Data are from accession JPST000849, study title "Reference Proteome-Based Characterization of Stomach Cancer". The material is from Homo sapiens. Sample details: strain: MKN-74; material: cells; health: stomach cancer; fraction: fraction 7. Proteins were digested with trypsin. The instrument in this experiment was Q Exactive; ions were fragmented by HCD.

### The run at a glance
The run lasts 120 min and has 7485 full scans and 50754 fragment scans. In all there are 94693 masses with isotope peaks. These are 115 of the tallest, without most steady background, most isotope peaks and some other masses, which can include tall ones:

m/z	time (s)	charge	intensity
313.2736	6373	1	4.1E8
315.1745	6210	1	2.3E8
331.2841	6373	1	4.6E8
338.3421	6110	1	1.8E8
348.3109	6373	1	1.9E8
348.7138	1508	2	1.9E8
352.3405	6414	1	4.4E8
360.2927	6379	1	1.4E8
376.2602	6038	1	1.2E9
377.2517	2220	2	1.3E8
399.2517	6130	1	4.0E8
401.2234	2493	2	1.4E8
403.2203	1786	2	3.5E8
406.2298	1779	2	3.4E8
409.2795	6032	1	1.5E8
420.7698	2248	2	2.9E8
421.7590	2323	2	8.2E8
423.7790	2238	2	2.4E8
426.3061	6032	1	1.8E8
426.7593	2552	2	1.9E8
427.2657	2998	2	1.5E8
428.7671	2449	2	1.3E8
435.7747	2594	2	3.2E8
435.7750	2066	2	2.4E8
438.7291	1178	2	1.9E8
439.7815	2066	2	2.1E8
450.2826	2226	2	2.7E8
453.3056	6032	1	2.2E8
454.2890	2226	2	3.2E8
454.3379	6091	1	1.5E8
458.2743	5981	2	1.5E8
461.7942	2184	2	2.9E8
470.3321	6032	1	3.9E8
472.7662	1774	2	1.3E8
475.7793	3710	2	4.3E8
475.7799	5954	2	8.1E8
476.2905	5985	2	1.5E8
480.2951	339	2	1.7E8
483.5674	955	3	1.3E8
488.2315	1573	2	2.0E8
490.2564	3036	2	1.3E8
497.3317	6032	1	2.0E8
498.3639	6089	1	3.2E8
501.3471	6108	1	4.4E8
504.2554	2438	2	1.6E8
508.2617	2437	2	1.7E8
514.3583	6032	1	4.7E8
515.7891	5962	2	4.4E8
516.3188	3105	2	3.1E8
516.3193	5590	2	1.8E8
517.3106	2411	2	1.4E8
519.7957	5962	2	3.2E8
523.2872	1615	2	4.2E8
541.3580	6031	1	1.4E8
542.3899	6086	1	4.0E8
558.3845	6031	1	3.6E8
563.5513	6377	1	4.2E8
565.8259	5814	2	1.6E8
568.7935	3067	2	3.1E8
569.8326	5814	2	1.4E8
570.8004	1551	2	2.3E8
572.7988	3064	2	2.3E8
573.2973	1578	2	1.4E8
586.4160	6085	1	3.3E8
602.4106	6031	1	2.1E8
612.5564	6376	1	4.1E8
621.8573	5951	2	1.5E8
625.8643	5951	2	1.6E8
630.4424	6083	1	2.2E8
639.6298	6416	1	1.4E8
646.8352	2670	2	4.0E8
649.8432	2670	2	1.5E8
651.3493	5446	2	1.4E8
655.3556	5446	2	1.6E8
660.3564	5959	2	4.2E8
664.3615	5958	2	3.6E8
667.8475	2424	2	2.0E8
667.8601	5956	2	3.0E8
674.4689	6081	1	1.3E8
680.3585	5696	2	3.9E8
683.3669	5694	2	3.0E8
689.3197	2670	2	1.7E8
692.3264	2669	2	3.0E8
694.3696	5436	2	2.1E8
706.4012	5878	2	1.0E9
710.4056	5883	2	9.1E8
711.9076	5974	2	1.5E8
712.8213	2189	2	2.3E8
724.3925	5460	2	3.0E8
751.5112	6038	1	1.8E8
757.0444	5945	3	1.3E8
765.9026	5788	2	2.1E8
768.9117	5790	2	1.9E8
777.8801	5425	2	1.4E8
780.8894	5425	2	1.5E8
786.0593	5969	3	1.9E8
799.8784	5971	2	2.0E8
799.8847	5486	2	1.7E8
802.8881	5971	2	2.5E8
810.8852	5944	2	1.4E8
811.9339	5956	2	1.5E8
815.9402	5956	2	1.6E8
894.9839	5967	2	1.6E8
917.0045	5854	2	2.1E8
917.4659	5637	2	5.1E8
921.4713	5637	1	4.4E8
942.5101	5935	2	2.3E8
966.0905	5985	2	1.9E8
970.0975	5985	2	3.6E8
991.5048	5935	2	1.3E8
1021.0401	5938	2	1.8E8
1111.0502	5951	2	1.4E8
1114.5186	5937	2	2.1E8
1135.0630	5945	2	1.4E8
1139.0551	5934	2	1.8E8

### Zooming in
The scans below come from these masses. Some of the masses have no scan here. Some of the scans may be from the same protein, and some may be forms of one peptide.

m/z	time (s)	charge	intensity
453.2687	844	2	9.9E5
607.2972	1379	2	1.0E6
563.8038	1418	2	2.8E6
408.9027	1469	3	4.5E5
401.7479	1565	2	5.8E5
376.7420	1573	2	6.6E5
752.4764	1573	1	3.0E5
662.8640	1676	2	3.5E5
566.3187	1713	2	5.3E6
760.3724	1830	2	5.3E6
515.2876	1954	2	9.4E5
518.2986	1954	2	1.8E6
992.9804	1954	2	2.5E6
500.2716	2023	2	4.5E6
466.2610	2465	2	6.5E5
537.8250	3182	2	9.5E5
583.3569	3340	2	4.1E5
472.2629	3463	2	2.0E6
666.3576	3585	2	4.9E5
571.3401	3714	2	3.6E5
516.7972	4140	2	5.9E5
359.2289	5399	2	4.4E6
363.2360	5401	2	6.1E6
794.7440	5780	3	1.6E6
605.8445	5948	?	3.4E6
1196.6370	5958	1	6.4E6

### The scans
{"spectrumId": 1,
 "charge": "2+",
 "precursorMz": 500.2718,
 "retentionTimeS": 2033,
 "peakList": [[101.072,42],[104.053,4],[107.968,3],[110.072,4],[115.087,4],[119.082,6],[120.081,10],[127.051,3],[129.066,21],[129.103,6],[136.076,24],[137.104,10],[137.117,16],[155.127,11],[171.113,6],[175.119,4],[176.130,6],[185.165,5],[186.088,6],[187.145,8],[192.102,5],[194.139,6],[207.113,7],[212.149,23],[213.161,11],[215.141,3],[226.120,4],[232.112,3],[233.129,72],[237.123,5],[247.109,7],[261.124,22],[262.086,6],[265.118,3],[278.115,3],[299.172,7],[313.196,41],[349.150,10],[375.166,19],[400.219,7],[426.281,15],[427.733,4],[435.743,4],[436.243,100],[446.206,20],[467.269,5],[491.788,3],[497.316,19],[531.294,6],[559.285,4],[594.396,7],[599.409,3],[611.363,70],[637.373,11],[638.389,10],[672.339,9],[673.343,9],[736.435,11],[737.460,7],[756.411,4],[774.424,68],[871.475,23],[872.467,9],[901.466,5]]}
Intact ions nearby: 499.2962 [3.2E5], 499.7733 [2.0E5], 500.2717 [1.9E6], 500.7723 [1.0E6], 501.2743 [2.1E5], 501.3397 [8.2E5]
Possible sequences:
* GAPYNALTGK(+8) | 99%
Fragment assignments:
ion	m/z
y8^2	436.24
int(PY-CO)	233.13
y6	611.36
y7	774.42
a2	101.07
y3	313.20
Y immonium	136.08
y8	871.48
y2	212.15
int(PY)	261.12
b2	129.07
int(APYN)	446.21
int(PYN)	375.17
y5	497.32
y1-H2O	137.12
y4	426.28
y1	155.13
int(YNA)	349.15
int(LT-CO)	187.15
int(NALT)	400.22
int(NAL)	299.17
y2-H2O	194.14
int(NA)	186.09
int(PYNAL)	559.29
b3	226.12
y7-H2O	756.41
y8-NH3^2	427.73
int(LT)	215.14
int(YN)	278.12

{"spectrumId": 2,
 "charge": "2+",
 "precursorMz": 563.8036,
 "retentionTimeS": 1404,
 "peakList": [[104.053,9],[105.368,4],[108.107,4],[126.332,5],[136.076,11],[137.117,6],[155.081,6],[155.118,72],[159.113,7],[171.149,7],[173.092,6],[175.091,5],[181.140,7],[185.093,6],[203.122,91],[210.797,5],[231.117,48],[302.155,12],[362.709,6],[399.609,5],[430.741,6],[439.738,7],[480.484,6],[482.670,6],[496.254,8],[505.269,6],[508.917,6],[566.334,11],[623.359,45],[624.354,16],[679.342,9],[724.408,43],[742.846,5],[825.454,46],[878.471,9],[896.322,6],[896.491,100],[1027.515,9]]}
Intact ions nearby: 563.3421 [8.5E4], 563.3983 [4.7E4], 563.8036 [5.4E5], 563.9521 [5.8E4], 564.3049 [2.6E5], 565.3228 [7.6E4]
Possible sequences:
* VMATTGGTNLR(+6) | 99%
Fragment assignments:
ion	m/z
y9	896.49
a2	203.12
b2	231.12
y8	825.45
y6	623.36
y7	724.41
b3	302.16
y5	566.33
M immonium	104.05
y1	181.14
y7^2	362.71
int(AT-H2O)	155.08
int(AT)	173.09
y10-H2O^2	505.27

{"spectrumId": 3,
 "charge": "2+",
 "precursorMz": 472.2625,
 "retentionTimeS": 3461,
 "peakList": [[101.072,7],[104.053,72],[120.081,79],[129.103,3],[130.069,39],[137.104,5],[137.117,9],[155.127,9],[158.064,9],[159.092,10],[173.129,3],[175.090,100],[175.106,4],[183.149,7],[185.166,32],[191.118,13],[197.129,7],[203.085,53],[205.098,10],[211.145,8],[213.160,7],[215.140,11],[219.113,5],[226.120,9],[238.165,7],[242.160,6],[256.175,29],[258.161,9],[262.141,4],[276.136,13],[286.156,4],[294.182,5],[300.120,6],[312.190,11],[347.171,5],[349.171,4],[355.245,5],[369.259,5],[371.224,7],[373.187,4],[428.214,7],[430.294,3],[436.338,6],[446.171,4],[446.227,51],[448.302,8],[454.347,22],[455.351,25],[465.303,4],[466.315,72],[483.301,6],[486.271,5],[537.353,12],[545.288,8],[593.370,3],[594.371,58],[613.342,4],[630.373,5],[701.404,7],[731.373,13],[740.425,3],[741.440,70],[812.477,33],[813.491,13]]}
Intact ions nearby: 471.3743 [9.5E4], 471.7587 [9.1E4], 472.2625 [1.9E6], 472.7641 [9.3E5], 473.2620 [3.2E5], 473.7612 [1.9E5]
Possible sequences:
* MAFGAPLTK(+8) | 99%
Fragment assignments:
ion	m/z
a2	175.09
F immonium	120.08
y4	466.32
M immonium	104.05
y7	741.44
y6	594.37
b2	203.09
y8	812.48
y2	256.18
int(AF-CO)	191.12
int(AFG)	276.14
y5	537.35
int(PLT)	312.19
int(LT)	215.14
int(FG)	205.10
y1	155.13
int(GAP)	226.12
y1-H2O	137.12
y4-H2O	448.30
int(PL)	211.15
y2-H2O	238.17
int(LT-H2O)	197.13
int(PL-CO)	183.15
y7^2	371.22
int(AFGA)	347.17
y3	369.26
int(AF)	219.11
int(PLT-H2O)	294.18
int(FGAP)	373.19

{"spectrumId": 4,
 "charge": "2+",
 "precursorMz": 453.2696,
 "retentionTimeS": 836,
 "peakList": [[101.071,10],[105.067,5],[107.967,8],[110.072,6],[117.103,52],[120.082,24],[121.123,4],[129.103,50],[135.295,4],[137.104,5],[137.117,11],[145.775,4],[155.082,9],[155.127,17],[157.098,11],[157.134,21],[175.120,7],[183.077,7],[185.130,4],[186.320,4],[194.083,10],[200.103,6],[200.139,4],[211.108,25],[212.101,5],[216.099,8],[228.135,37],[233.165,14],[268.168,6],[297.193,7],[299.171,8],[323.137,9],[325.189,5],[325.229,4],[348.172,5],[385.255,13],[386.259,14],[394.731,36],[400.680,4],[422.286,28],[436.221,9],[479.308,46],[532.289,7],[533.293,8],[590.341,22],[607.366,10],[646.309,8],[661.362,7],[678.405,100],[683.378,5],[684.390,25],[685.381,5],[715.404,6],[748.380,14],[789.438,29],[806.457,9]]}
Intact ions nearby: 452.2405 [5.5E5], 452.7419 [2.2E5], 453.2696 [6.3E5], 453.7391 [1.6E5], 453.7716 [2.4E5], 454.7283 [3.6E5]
Possible sequences:
* VQAQGPGLK(+8) | 99%
Fragment assignments:
ion	m/z
y7	678.41
y5	479.31
b2	228.14
y8-NH3	789.44
y4	422.29
b2-NH3	211.11
y6-NH3	590.34
y1	155.13
y1-H2O	137.12
Q immonium	101.07
y6	607.37
int(GP)	155.08
y8	806.46
b3	299.17
int(QA)	200.10
int(PGL)	268.17
int(GPGL)	325.19
int(GPG)	212.10
a2	200.14
y3	325.23

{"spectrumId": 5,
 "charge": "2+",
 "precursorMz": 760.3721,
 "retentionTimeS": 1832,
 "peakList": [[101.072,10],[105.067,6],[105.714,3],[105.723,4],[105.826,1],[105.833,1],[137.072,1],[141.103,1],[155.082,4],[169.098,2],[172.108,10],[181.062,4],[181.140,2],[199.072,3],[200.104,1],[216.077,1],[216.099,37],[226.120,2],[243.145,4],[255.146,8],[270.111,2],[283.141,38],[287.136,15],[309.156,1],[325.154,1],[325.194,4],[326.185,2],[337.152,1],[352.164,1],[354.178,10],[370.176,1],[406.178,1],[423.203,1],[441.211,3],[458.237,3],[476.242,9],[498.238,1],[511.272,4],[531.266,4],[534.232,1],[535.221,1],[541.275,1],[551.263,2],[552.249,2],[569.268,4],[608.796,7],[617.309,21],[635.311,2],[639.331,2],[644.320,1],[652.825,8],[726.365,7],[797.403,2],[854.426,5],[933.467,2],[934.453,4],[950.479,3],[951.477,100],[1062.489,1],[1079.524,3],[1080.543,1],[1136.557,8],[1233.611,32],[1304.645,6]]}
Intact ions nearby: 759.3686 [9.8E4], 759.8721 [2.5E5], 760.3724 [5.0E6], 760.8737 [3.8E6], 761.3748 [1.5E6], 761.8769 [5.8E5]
Possible sequences:
* SQAPGQPGASQWGSR(+6) | 99%
Fragment assignments:
ion	m/z
y9	951.48
int(PGQ)	283.14
b2	216.10
y12	1233.61
y12^2	617.31
b3	287.14
int(QAPG)	354.18
int(QA-CO)	172.11
Q immonium	101.07
y9^2	476.24
y11	1136.56
y13^2	652.83
y6	726.37
y12-NH3^2	608.80
y13	1304.65
y8	854.43
int(PG)	155.08
y4	511.27
b6	569.27
y10-H2O^2	531.27
y3	325.19
y9-NH3	934.45
b2-NH3	199.07
y10	1079.52
b5	441.21
y9-H2O	933.47
b6-H2O	551.26
int(AP)	169.10
y5	639.33
b6-NH3	552.25
y7	797.40
y1	181.14
int(QP)	226.12
b3-NH3	270.11
a6	541.28
int(AP-CO)	141.10
y13-NH3^2	644.32
b5-H2O	423.20
int(QA)	200.10

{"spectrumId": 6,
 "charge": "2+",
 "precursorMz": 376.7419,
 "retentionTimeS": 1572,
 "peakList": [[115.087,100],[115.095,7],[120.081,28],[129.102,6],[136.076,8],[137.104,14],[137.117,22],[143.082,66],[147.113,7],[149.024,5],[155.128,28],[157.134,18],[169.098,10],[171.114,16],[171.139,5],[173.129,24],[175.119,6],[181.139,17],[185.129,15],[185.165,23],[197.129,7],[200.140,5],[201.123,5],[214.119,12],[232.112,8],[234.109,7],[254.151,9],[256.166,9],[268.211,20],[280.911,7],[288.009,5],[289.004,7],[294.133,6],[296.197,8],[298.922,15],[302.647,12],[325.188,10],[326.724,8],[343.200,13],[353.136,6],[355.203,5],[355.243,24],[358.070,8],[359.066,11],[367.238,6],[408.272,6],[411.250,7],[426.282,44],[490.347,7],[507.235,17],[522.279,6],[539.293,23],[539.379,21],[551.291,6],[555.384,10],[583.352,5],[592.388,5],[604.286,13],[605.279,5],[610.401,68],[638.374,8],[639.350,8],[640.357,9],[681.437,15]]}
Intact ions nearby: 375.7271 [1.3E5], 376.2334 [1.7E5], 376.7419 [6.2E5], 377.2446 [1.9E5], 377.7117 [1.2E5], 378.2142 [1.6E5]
Possible sequences:
* AAALASLK(+8) | 99%
Fragment assignments:
ion	m/z
a2	115.09
y6	610.40
b2	143.08
y4	426.28
y1	155.13
y3	355.24
int(SL-CO)	173.13
y1-H2O	137.12
y2	268.21
int(AL-CO)	157.13
int(AL)	185.13
y7	681.44
int(ALAS)	343.20
b3	214.12
int(AAL)	256.17
y4-H2O	408.27
y6-H2O	592.39
int(SL)	201.12

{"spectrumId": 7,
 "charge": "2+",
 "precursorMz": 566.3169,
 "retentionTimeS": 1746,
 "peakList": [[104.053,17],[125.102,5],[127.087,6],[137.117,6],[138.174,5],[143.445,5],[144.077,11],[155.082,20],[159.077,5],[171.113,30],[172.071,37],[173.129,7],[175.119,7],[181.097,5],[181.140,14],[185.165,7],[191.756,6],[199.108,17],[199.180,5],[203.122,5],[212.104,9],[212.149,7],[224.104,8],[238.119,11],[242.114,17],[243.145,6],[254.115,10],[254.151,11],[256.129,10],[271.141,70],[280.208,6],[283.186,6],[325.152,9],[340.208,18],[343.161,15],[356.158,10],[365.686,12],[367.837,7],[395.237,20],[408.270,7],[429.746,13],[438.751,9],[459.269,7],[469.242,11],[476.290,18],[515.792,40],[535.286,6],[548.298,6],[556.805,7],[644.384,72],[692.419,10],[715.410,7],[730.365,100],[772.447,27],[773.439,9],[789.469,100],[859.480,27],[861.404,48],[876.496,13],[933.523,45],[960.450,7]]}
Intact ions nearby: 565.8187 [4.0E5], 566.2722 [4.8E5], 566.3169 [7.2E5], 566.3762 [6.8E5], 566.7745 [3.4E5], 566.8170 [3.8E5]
Possible sequences:
* TPGSPGNLQVR(+6) | 99%
Fragment assignments:
ion	m/z
y7	789.47
y9	933.52
y10^2	515.79
a2	171.11
y8-NH3	859.48
y7-NH3	772.45
y7^2	395.24
int(PGS)	242.11
b2	199.11
b4	343.16
y1	181.14
y8-H2O^2	429.75
y8	876.50
b3-H2O	238.12
y6	692.42
b3	256.13
int(SPGN)	356.16
b4-H2O	325.15
y8^2	438.75
int(PGS-H2O)	224.10
y3	408.27
y2	280.21
b2-H2O	181.10

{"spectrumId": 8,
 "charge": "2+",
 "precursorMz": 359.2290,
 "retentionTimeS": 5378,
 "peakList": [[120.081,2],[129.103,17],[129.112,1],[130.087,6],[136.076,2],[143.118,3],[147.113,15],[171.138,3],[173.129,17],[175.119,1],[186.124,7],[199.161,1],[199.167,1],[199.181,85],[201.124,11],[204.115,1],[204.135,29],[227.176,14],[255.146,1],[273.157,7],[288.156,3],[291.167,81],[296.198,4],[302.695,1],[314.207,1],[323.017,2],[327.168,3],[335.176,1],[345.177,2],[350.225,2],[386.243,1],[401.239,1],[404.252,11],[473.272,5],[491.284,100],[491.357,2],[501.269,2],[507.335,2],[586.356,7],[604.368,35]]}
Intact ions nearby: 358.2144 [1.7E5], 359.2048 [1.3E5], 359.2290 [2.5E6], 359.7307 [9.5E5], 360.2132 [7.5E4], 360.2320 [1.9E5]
Possible sequences:
* LLSLSGK | 50%
* LLSISGK | 45%
Leucine and isoleucine cannot be told apart here.
Fragment assignments under the best match:
ion	m/z
y5	491.28
a2	199.18
y3	291.17
y6	604.37
y2	204.14
y1-H2O	129.10
int(LS-CO)	173.13
y1	147.11
b2	227.18
int(LS)	201.12
y4	404.25
y2-H2O	186.12
y3-H2O	273.16
y6-H2O	586.36
y1-NH3	130.09
y5-H2O	473.27
b3-H2O	296.20
int(SLS)	288.16
precursor-H2O^2	350.23
int(SLSG)	345.18
b3	314.21
y4-H2O	386.24
int(LSLS)	401.24

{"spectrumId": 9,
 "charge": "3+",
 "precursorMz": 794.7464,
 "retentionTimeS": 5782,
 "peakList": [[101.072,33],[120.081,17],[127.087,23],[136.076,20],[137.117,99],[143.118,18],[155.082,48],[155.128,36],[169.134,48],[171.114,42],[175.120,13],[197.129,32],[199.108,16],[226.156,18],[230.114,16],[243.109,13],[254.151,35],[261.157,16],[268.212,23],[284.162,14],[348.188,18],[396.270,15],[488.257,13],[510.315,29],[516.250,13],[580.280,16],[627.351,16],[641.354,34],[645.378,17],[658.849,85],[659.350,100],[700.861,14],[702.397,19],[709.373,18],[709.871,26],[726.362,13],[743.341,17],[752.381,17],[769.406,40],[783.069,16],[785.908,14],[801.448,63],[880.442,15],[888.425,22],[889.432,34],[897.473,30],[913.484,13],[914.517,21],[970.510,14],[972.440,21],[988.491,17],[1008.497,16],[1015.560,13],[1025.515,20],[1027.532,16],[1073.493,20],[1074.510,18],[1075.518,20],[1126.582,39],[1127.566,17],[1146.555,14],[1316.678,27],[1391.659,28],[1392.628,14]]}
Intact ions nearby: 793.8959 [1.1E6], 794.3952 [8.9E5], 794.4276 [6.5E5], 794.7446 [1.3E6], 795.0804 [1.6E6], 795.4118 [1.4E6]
Possible sequences:
* GPVK(+8)PTGGPGGGGTQTQQQMNQLK(+8) | 99%
Fragment assignments:
ion	m/z
y1-H2O	137.12
b2	155.08
y6	769.41
y9	1126.58
y1	155.13
b3	254.15
y18-NH3^2	889.43
y5	641.35
Q immonium	101.07
y7	897.47
y4	510.32
a2	127.09
y2	268.21
y8	1025.52
b8	702.40
a3	226.16
y6-NH3	752.38
y20-NH3^2	988.49
b7	645.38
b13	1027.53
y8-NH3	1008.50
y3	396.27
y7-NH3	880.44
b12	970.51
b11	913.48
y13-H2O^2	726.36

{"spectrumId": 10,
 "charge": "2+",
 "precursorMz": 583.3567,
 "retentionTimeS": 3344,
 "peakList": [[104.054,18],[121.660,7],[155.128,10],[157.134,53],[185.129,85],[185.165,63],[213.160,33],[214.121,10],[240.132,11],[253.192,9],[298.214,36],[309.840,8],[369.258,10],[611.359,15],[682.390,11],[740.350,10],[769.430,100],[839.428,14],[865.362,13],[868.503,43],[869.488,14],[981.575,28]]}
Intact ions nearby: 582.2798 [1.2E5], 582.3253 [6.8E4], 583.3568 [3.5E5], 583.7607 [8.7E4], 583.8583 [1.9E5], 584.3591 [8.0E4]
Possible sequences:
* ALLVSANQTLK(+8) | 99%
Fragment assignments:
ion	m/z
y7	769.43
b2	185.13
int(LV-CO)	185.17
a2	157.13
y8	868.50
b3	298.21
int(LV)	213.16
y9	981.58
y5	611.36
y6	682.39
y1	155.13
y3	369.26

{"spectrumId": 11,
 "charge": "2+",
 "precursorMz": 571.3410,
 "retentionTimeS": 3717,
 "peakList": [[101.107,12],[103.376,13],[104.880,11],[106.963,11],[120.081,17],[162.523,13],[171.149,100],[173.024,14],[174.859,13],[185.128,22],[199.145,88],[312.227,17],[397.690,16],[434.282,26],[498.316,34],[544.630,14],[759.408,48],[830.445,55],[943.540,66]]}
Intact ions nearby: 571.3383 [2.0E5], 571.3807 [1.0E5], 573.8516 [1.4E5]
Possible sequences:
* VVLASSSPVFK(+8) | 80%
Fragment assignments:
ion	m/z
a2	171.15
b2	199.15
y9	943.54
y8	830.45
y7	759.41
y4	498.32
int(LA)	185.13
b3	312.23
F immonium	120.08

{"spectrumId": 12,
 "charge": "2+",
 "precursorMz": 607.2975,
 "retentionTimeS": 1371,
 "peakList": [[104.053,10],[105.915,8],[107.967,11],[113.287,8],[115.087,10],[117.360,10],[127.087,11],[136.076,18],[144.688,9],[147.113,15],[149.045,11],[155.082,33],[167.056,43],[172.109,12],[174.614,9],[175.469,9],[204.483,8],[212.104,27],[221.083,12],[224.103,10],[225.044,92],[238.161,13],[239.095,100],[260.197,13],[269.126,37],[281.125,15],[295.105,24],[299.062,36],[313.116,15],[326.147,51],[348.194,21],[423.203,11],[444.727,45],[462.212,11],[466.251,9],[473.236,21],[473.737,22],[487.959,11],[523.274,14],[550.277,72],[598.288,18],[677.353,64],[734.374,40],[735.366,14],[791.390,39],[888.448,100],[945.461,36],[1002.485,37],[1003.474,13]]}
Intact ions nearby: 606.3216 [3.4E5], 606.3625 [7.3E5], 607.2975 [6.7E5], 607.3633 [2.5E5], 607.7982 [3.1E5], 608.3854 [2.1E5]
Possible sequences:
* GGPGGPGGPGGPMGR(+6) | 99%
Fragment assignments:
ion	m/z
y10	888.45
y13^2	550.28
y7	677.35
b5	326.15
y10^2	444.73
y8	734.37
y9	791.39
y12	1002.49
b4	269.13
y11	945.46
int(GP)	155.08
b3	212.10
y11^2 M+1	473.74
y11^2	473.24
precursor-H2O^2	598.29
y5	523.27
y2	238.16
int(GP-CO)	127.09
b7-H2O	462.21
b6	423.20
M immonium	104.05
y4	466.25

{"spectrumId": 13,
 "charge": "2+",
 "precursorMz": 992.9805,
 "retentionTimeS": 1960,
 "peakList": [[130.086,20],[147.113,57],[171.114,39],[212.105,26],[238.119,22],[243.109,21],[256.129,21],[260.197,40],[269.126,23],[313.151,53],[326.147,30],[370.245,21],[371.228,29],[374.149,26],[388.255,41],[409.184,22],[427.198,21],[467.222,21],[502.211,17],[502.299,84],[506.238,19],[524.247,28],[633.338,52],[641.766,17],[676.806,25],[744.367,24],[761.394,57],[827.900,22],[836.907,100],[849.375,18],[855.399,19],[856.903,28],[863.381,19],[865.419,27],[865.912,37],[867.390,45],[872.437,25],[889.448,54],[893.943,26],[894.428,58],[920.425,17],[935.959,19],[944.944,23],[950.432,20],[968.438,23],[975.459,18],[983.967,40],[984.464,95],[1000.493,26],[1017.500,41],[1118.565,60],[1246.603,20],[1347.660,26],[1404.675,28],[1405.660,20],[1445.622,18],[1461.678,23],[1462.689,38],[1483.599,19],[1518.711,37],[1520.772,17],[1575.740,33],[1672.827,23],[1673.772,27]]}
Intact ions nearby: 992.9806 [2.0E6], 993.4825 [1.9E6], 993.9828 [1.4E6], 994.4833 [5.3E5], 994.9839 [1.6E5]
Possible sequences:
* PTGGPGGGGTQTQQQMNQLK | 99%
Fragment assignments:
ion	m/z
y16^2	836.91
precursor-NH3^2	984.46
y4	502.30
y9	1118.57
y6	761.39
y1	147.11
y7	889.45
b4	313.15
y5	633.34
b11	867.39
y8	1017.50
y3	388.26
y2	260.20
precursor-H2O^2	983.97
a2	171.11
y14	1518.71
y15	1575.74
int(PGGGG)	326.15
y3-NH3	371.23
b7	524.25
y17-NH3^2	856.90
y12	1404.68
y17^2	865.42
y8-NH3	1000.49
int(QMN)	374.15
y11	1347.66
y18^2	893.94
y7-NH3	872.44
y6-NH3	744.37
b12	968.44
int(GGPG)	269.13
y16	1672.83
y16-H2O^2	827.90
b3-H2O	238.12
b3	256.13
y3-H2O	370.25
int(NQ)	243.11
b6	467.22
b12-H2O	950.43
y1-NH3	130.09
y10	1246.60
b7-H2O	506.24
b11-H2O	849.38
int(QQMN)	502.21

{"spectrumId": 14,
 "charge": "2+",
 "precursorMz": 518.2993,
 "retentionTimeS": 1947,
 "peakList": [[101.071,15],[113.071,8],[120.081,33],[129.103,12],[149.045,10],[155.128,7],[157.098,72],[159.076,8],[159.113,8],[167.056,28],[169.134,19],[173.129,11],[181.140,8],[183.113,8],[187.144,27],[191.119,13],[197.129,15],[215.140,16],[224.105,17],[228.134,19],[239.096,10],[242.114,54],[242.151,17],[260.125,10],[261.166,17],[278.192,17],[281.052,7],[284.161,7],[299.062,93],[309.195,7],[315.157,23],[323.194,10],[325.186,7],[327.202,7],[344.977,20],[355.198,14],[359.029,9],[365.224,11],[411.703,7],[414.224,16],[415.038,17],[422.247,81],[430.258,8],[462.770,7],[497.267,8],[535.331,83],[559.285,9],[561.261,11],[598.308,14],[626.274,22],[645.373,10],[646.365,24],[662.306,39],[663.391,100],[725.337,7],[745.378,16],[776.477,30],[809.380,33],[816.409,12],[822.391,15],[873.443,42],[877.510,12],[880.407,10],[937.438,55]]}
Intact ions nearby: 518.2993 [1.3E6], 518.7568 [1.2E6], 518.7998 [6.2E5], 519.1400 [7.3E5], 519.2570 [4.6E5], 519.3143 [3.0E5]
Possible sequences:
* ASTLQLGSPR(+6) | 99%
Fragment assignments:
ion	m/z
y6	663.39
y5	535.33
y4	422.25
b3-H2O	242.11
y7	776.48
y6-NH3	646.37
y2-NH3	261.17
y2	278.19
Q immonium	101.07
b4-H2O	355.20
y3	365.22
y6-H2O^2	323.19
y6-H2O	645.37
b3	260.13
y8-H2O^2	430.26
y1	181.14
b2	159.08

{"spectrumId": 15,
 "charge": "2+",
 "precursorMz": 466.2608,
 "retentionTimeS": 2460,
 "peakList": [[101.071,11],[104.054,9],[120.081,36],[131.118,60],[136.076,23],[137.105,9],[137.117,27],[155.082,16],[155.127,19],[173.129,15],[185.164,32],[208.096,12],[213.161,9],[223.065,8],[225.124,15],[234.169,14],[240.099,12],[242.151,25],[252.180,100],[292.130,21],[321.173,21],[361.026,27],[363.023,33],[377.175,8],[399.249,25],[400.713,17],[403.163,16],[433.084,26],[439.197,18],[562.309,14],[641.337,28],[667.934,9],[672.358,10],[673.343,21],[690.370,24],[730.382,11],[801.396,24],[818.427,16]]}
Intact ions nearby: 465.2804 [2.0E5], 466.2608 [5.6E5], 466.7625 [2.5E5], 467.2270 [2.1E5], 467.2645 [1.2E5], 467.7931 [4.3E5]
Possible sequences:
* LQQYFPK(+8) | 99%
Fragment assignments:
ion	m/z
y2	252.18
F immonium	120.08
y1-H2O	137.12
y3	399.25
b2	242.15
y6-NH3	801.40
y5	690.37
Y immonium	136.08
y5-NH3	673.34
int(QY)	292.13
y1	155.13
int(QYF)	439.20
y6	818.43
b2-NH3	225.12
y2-H2O	234.17
y4	562.31
Q immonium	101.07

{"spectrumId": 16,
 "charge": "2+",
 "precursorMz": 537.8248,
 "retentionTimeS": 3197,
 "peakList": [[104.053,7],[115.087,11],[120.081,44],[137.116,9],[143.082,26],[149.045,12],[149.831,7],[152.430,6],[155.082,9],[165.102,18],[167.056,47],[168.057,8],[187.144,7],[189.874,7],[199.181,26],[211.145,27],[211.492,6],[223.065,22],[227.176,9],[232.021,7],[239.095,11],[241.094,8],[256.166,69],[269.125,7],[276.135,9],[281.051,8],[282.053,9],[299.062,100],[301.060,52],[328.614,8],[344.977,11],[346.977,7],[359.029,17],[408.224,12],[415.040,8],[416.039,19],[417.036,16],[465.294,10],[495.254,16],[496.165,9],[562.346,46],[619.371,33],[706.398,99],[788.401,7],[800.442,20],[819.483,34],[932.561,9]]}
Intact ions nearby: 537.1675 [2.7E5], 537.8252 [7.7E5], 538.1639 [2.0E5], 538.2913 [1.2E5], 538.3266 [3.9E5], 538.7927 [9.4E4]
Possible sequences:
* AALLSGPPGVGK(+8) | 99%
Fragment assignments:
ion	m/z
y8	706.40
b3	256.17
y6	562.35
y9	819.48
y7	619.37
b2	143.08
int(PPGVG)	408.22
a2	115.09
y5	465.29
y10	932.56
y1-H2O	137.12

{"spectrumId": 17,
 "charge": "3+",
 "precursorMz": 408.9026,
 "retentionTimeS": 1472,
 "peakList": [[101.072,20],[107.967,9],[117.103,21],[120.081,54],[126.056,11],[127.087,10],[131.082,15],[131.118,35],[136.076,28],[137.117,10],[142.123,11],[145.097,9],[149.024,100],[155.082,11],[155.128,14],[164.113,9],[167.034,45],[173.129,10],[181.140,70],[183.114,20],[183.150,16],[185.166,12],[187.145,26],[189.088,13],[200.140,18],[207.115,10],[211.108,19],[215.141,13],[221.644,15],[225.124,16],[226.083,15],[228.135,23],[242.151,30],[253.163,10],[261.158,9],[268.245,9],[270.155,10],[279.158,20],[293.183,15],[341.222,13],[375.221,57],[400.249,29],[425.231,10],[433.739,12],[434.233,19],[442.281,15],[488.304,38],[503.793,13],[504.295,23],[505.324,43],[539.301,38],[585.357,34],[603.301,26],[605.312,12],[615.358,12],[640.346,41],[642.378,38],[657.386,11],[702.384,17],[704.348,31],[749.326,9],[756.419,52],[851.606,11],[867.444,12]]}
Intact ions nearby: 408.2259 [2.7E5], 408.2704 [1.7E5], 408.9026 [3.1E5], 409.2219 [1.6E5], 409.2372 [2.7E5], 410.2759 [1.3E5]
Possible sequences:
* LQVQNGPIGHR(+6) | 99%
Fragment assignments:
ion	m/z
y1	181.14
y3	375.22
y7	756.42
b6	640.35
y4	488.30
y6	642.38
y5	585.36
b2	242.15
Q immonium	101.07
y8-NH3^2	434.23
b2-NH3	225.12
y5^2	293.18
b3	341.22
y8-NH3	867.44
y1-NH3	164.11

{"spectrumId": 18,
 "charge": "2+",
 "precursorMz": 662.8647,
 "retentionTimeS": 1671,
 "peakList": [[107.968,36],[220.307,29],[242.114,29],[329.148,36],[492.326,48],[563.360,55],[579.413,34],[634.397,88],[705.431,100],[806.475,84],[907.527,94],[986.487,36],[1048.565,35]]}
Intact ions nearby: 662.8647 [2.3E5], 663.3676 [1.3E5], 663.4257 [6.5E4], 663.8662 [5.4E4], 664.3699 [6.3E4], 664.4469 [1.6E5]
Possible sequences:
* ATSSATTAAAPTLR(+6) | 90%
Fragment assignments:
ion	m/z
y7	705.43
y9	907.53
y6	634.40
y8	806.48
y5	563.36
y4	492.33
b4-H2O	329.15
y11-NH3	1048.57
b3-H2O	242.11

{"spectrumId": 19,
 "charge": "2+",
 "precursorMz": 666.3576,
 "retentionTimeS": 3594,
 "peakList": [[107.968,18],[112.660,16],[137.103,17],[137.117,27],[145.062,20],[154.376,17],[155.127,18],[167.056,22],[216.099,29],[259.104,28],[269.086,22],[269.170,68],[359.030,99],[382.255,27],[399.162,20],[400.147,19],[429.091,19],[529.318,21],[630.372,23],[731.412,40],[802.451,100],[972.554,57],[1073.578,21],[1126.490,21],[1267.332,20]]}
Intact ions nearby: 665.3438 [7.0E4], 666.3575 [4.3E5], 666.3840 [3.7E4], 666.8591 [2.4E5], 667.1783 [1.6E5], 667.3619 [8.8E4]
Possible sequences:
* SGNTGIATTFINK(+8) | 99%
Fragment assignments:
ion	m/z
y7	802.45
y2	269.17
y9	972.55
y6	731.41
int(NT)	216.10
b3	259.10
y1-H2O	137.12
y3	382.26
y5	630.37
y4	529.32
b2	145.06
b5-H2O	399.16
b5-NH3	400.15
y1	155.13

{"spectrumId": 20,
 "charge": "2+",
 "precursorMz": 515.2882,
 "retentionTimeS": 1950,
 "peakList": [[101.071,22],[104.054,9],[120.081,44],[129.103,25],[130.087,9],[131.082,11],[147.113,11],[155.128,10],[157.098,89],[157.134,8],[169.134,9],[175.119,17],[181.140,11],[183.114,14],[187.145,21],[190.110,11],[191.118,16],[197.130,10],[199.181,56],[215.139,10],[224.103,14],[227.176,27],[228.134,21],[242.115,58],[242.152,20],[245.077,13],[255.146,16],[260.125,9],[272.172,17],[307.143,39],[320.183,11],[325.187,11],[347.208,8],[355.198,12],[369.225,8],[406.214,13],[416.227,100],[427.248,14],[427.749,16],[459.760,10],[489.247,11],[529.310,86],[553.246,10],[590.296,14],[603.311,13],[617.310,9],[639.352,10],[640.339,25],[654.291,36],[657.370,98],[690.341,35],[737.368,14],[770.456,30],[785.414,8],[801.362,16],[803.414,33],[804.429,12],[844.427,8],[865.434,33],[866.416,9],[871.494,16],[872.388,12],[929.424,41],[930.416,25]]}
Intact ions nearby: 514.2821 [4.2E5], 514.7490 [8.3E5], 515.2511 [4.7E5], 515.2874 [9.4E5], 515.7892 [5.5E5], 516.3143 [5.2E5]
Relative to scan 14, the neutral mass is about 6.02 Da lighter. Recurring here: scan 14's b3. Moved by the same mass: that scan's y1 to 175.12, y2 to 272.17, y4 to 416.23, y5 to 529.31, y6 to 657.37.
Possible sequences:
* ASTLQLGSPR | 99%
Fragment assignments:
ion	m/z
y4	416.23
y6	657.37
y5	529.31
b3-H2O	242.12
y7	770.46
y6-NH3	640.34
Q immonium	101.07
y2	272.17
y1	175.12
y8	871.49
y2-NH3	255.15
y8-H2O^2	427.25
b4-H2O	355.20
y6-H2O^2	320.18
a2	131.08
b3	260.13

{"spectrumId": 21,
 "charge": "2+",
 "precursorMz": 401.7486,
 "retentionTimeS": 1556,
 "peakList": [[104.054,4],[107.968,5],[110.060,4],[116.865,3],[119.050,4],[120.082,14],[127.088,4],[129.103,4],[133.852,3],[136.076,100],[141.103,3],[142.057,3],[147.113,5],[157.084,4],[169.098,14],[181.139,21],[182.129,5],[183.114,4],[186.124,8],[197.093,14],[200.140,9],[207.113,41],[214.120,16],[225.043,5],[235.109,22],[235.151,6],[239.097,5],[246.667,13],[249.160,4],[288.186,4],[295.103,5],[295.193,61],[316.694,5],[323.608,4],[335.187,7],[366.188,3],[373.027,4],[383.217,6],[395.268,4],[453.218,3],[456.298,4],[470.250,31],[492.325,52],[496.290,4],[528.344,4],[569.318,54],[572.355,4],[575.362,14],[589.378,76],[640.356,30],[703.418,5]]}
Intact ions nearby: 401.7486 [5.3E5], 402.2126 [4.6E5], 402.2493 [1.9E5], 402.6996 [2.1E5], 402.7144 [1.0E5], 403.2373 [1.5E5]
Possible sequences:
* VNPPTLR(+6) | 99%
Fragment assignments:
ion	m/z
y5	589.38
y5^2	295.19
y4	492.33
y1	181.14
b2	214.12
b2-NH3	197.09
y4^2	246.67
a2	186.12
y6	703.42
y5-NH3	572.36
y3	395.27

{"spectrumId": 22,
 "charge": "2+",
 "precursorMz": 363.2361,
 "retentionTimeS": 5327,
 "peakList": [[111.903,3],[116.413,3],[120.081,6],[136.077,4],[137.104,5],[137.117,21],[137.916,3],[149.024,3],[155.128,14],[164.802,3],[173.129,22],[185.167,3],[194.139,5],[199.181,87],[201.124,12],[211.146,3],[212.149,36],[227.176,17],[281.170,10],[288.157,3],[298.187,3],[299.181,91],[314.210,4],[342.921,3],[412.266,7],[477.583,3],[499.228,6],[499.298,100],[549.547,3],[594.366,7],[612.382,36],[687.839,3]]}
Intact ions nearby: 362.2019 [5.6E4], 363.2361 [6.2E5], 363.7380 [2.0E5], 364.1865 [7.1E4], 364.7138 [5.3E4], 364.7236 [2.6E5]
Possible sequences:
* LLSISGK(+8) | 60%
* LLSLSGK(+8) | 35%
Leucine and isoleucine cannot be told apart here.
Fragment assignments under the best match:
ion	m/z
y5	499.30
y3	299.18
a2	199.18
y2	212.15
y6	612.38
int(LS-CO)	173.13
y1-H2O	137.12
b2	227.18
y1	155.13
int(LS)	201.12
y3-H2O	281.17
y4	412.27
y6-H2O	594.37
y2-H2O	194.14
b3	314.21
int(SIS)	288.16

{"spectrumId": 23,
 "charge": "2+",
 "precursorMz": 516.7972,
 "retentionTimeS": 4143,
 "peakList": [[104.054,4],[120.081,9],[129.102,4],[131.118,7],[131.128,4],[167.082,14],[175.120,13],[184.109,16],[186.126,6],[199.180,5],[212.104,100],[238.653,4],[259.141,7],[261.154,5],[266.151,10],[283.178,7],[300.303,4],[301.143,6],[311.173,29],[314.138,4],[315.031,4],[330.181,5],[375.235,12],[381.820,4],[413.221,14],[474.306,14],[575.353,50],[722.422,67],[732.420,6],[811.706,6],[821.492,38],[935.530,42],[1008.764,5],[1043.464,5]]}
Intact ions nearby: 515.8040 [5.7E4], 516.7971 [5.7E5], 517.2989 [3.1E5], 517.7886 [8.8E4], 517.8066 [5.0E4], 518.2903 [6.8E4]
Possible sequences:
* PNVFTVVTR | 99%
Fragment assignments:
ion	m/z
b2	212.10
y6	722.42
y5	575.35
y8	935.53
y7	821.49
b3	311.17
a2	184.11
y4	474.31
y1	175.12
y3	375.24
F immonium	120.08
a3	283.18
y2-NH3	259.14

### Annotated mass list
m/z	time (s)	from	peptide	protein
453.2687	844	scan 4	VQAQGPGLK(+8)	FLNB
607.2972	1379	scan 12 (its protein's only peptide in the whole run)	GGPGGPGGPGGPMGR(+6)	EWSR1 (rests on one peptide)
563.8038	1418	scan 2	VMATTGGTNLR(+6)	DDX6
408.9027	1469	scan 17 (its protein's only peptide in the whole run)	LQVQNGPIGHR(+6)	SYNJ2BP (rests on one peptide)
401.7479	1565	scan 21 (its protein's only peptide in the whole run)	VNPPTLR(+6)	INF2 (rests on one peptide)
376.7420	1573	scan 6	AAALASLK(+8)	SPTLC1
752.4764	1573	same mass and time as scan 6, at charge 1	AAALASLK(+8)	SPTLC1
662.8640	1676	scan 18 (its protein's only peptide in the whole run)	ATSSATTAAAPTLR(+6)	C19orf47 (rests on one peptide)
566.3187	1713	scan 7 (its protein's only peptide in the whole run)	TPGSPGNLQVR(+6)	QPCTL (rests on one peptide)
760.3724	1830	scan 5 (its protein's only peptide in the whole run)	SQAPGQPGASQWGSR(+6)	DAZAP1 (rests on one peptide)
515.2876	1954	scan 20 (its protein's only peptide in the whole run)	ASTLQLGSPR	FASTKD5 (rests on one peptide)
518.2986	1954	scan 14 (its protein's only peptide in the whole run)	ASTLQLGSPR(+6)	FASTKD5 (rests on one peptide)
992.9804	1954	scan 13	PTGGPGGGGTQTQQQMNQLK	DDX6
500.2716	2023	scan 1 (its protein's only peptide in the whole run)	GAPYNALTGK(+8)	NENF (rests on one peptide)
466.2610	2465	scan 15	LQQYFPK(+8)	USP48
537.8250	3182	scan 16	AALLSGPPGVGK(+8)	RFC1
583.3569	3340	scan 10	ALLVSANQTLK(+8)	USP48
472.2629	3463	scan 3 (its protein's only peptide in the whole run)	MAFGAPLTK(+8)	ACADS (rests on one peptide)
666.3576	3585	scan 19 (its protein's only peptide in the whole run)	SGNTGIATTFINK(+8)	DDX41 (rests on one peptide)
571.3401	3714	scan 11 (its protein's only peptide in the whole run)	VVLASSSPVFK(+8) (uncertain)	KEAP1, if the peptide is right (rests on one peptide)
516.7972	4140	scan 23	PNVFTVVTR	FLNB
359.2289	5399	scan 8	LLSLSGK (I or L uncertain)	IARS1 (or a close relative)
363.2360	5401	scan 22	LLSISGK(+8) (I or L uncertain)	IARS1 (or a close relative)
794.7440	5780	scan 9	GPVK(+8)PTGGPGGGGTQTQQQMNQLK(+8)	DDX6
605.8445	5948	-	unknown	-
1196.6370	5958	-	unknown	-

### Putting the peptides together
- Scans 2, 9 and 13: 3 peptides of Probable ATP-dependent RNA helicase DDX6 (DDX6, P26196). These scans cover residues 23-46 and 196-206 of its 483 residues.
- Scans 4 and 23: 2 peptides of Filamin-B (FLNB, O75369). These scans cover residues 1331-1339 and 1346-1354 of its 2602 residues.
- Scans 8 and 22: 2 peptides of Isoleucine--tRNA ligase, cytoplasmic (IARS1, P41252). These scans cover residues 1144-1150 of its 1262 residues. Each could also come from a close relative.
- Scans 10 and 15: 2 peptides of Ubiquitin carboxyl-terminal hydrolase 48 (USP48, Q86UV5). These scans cover residues 675-681 and 946-956 of its 1035 residues.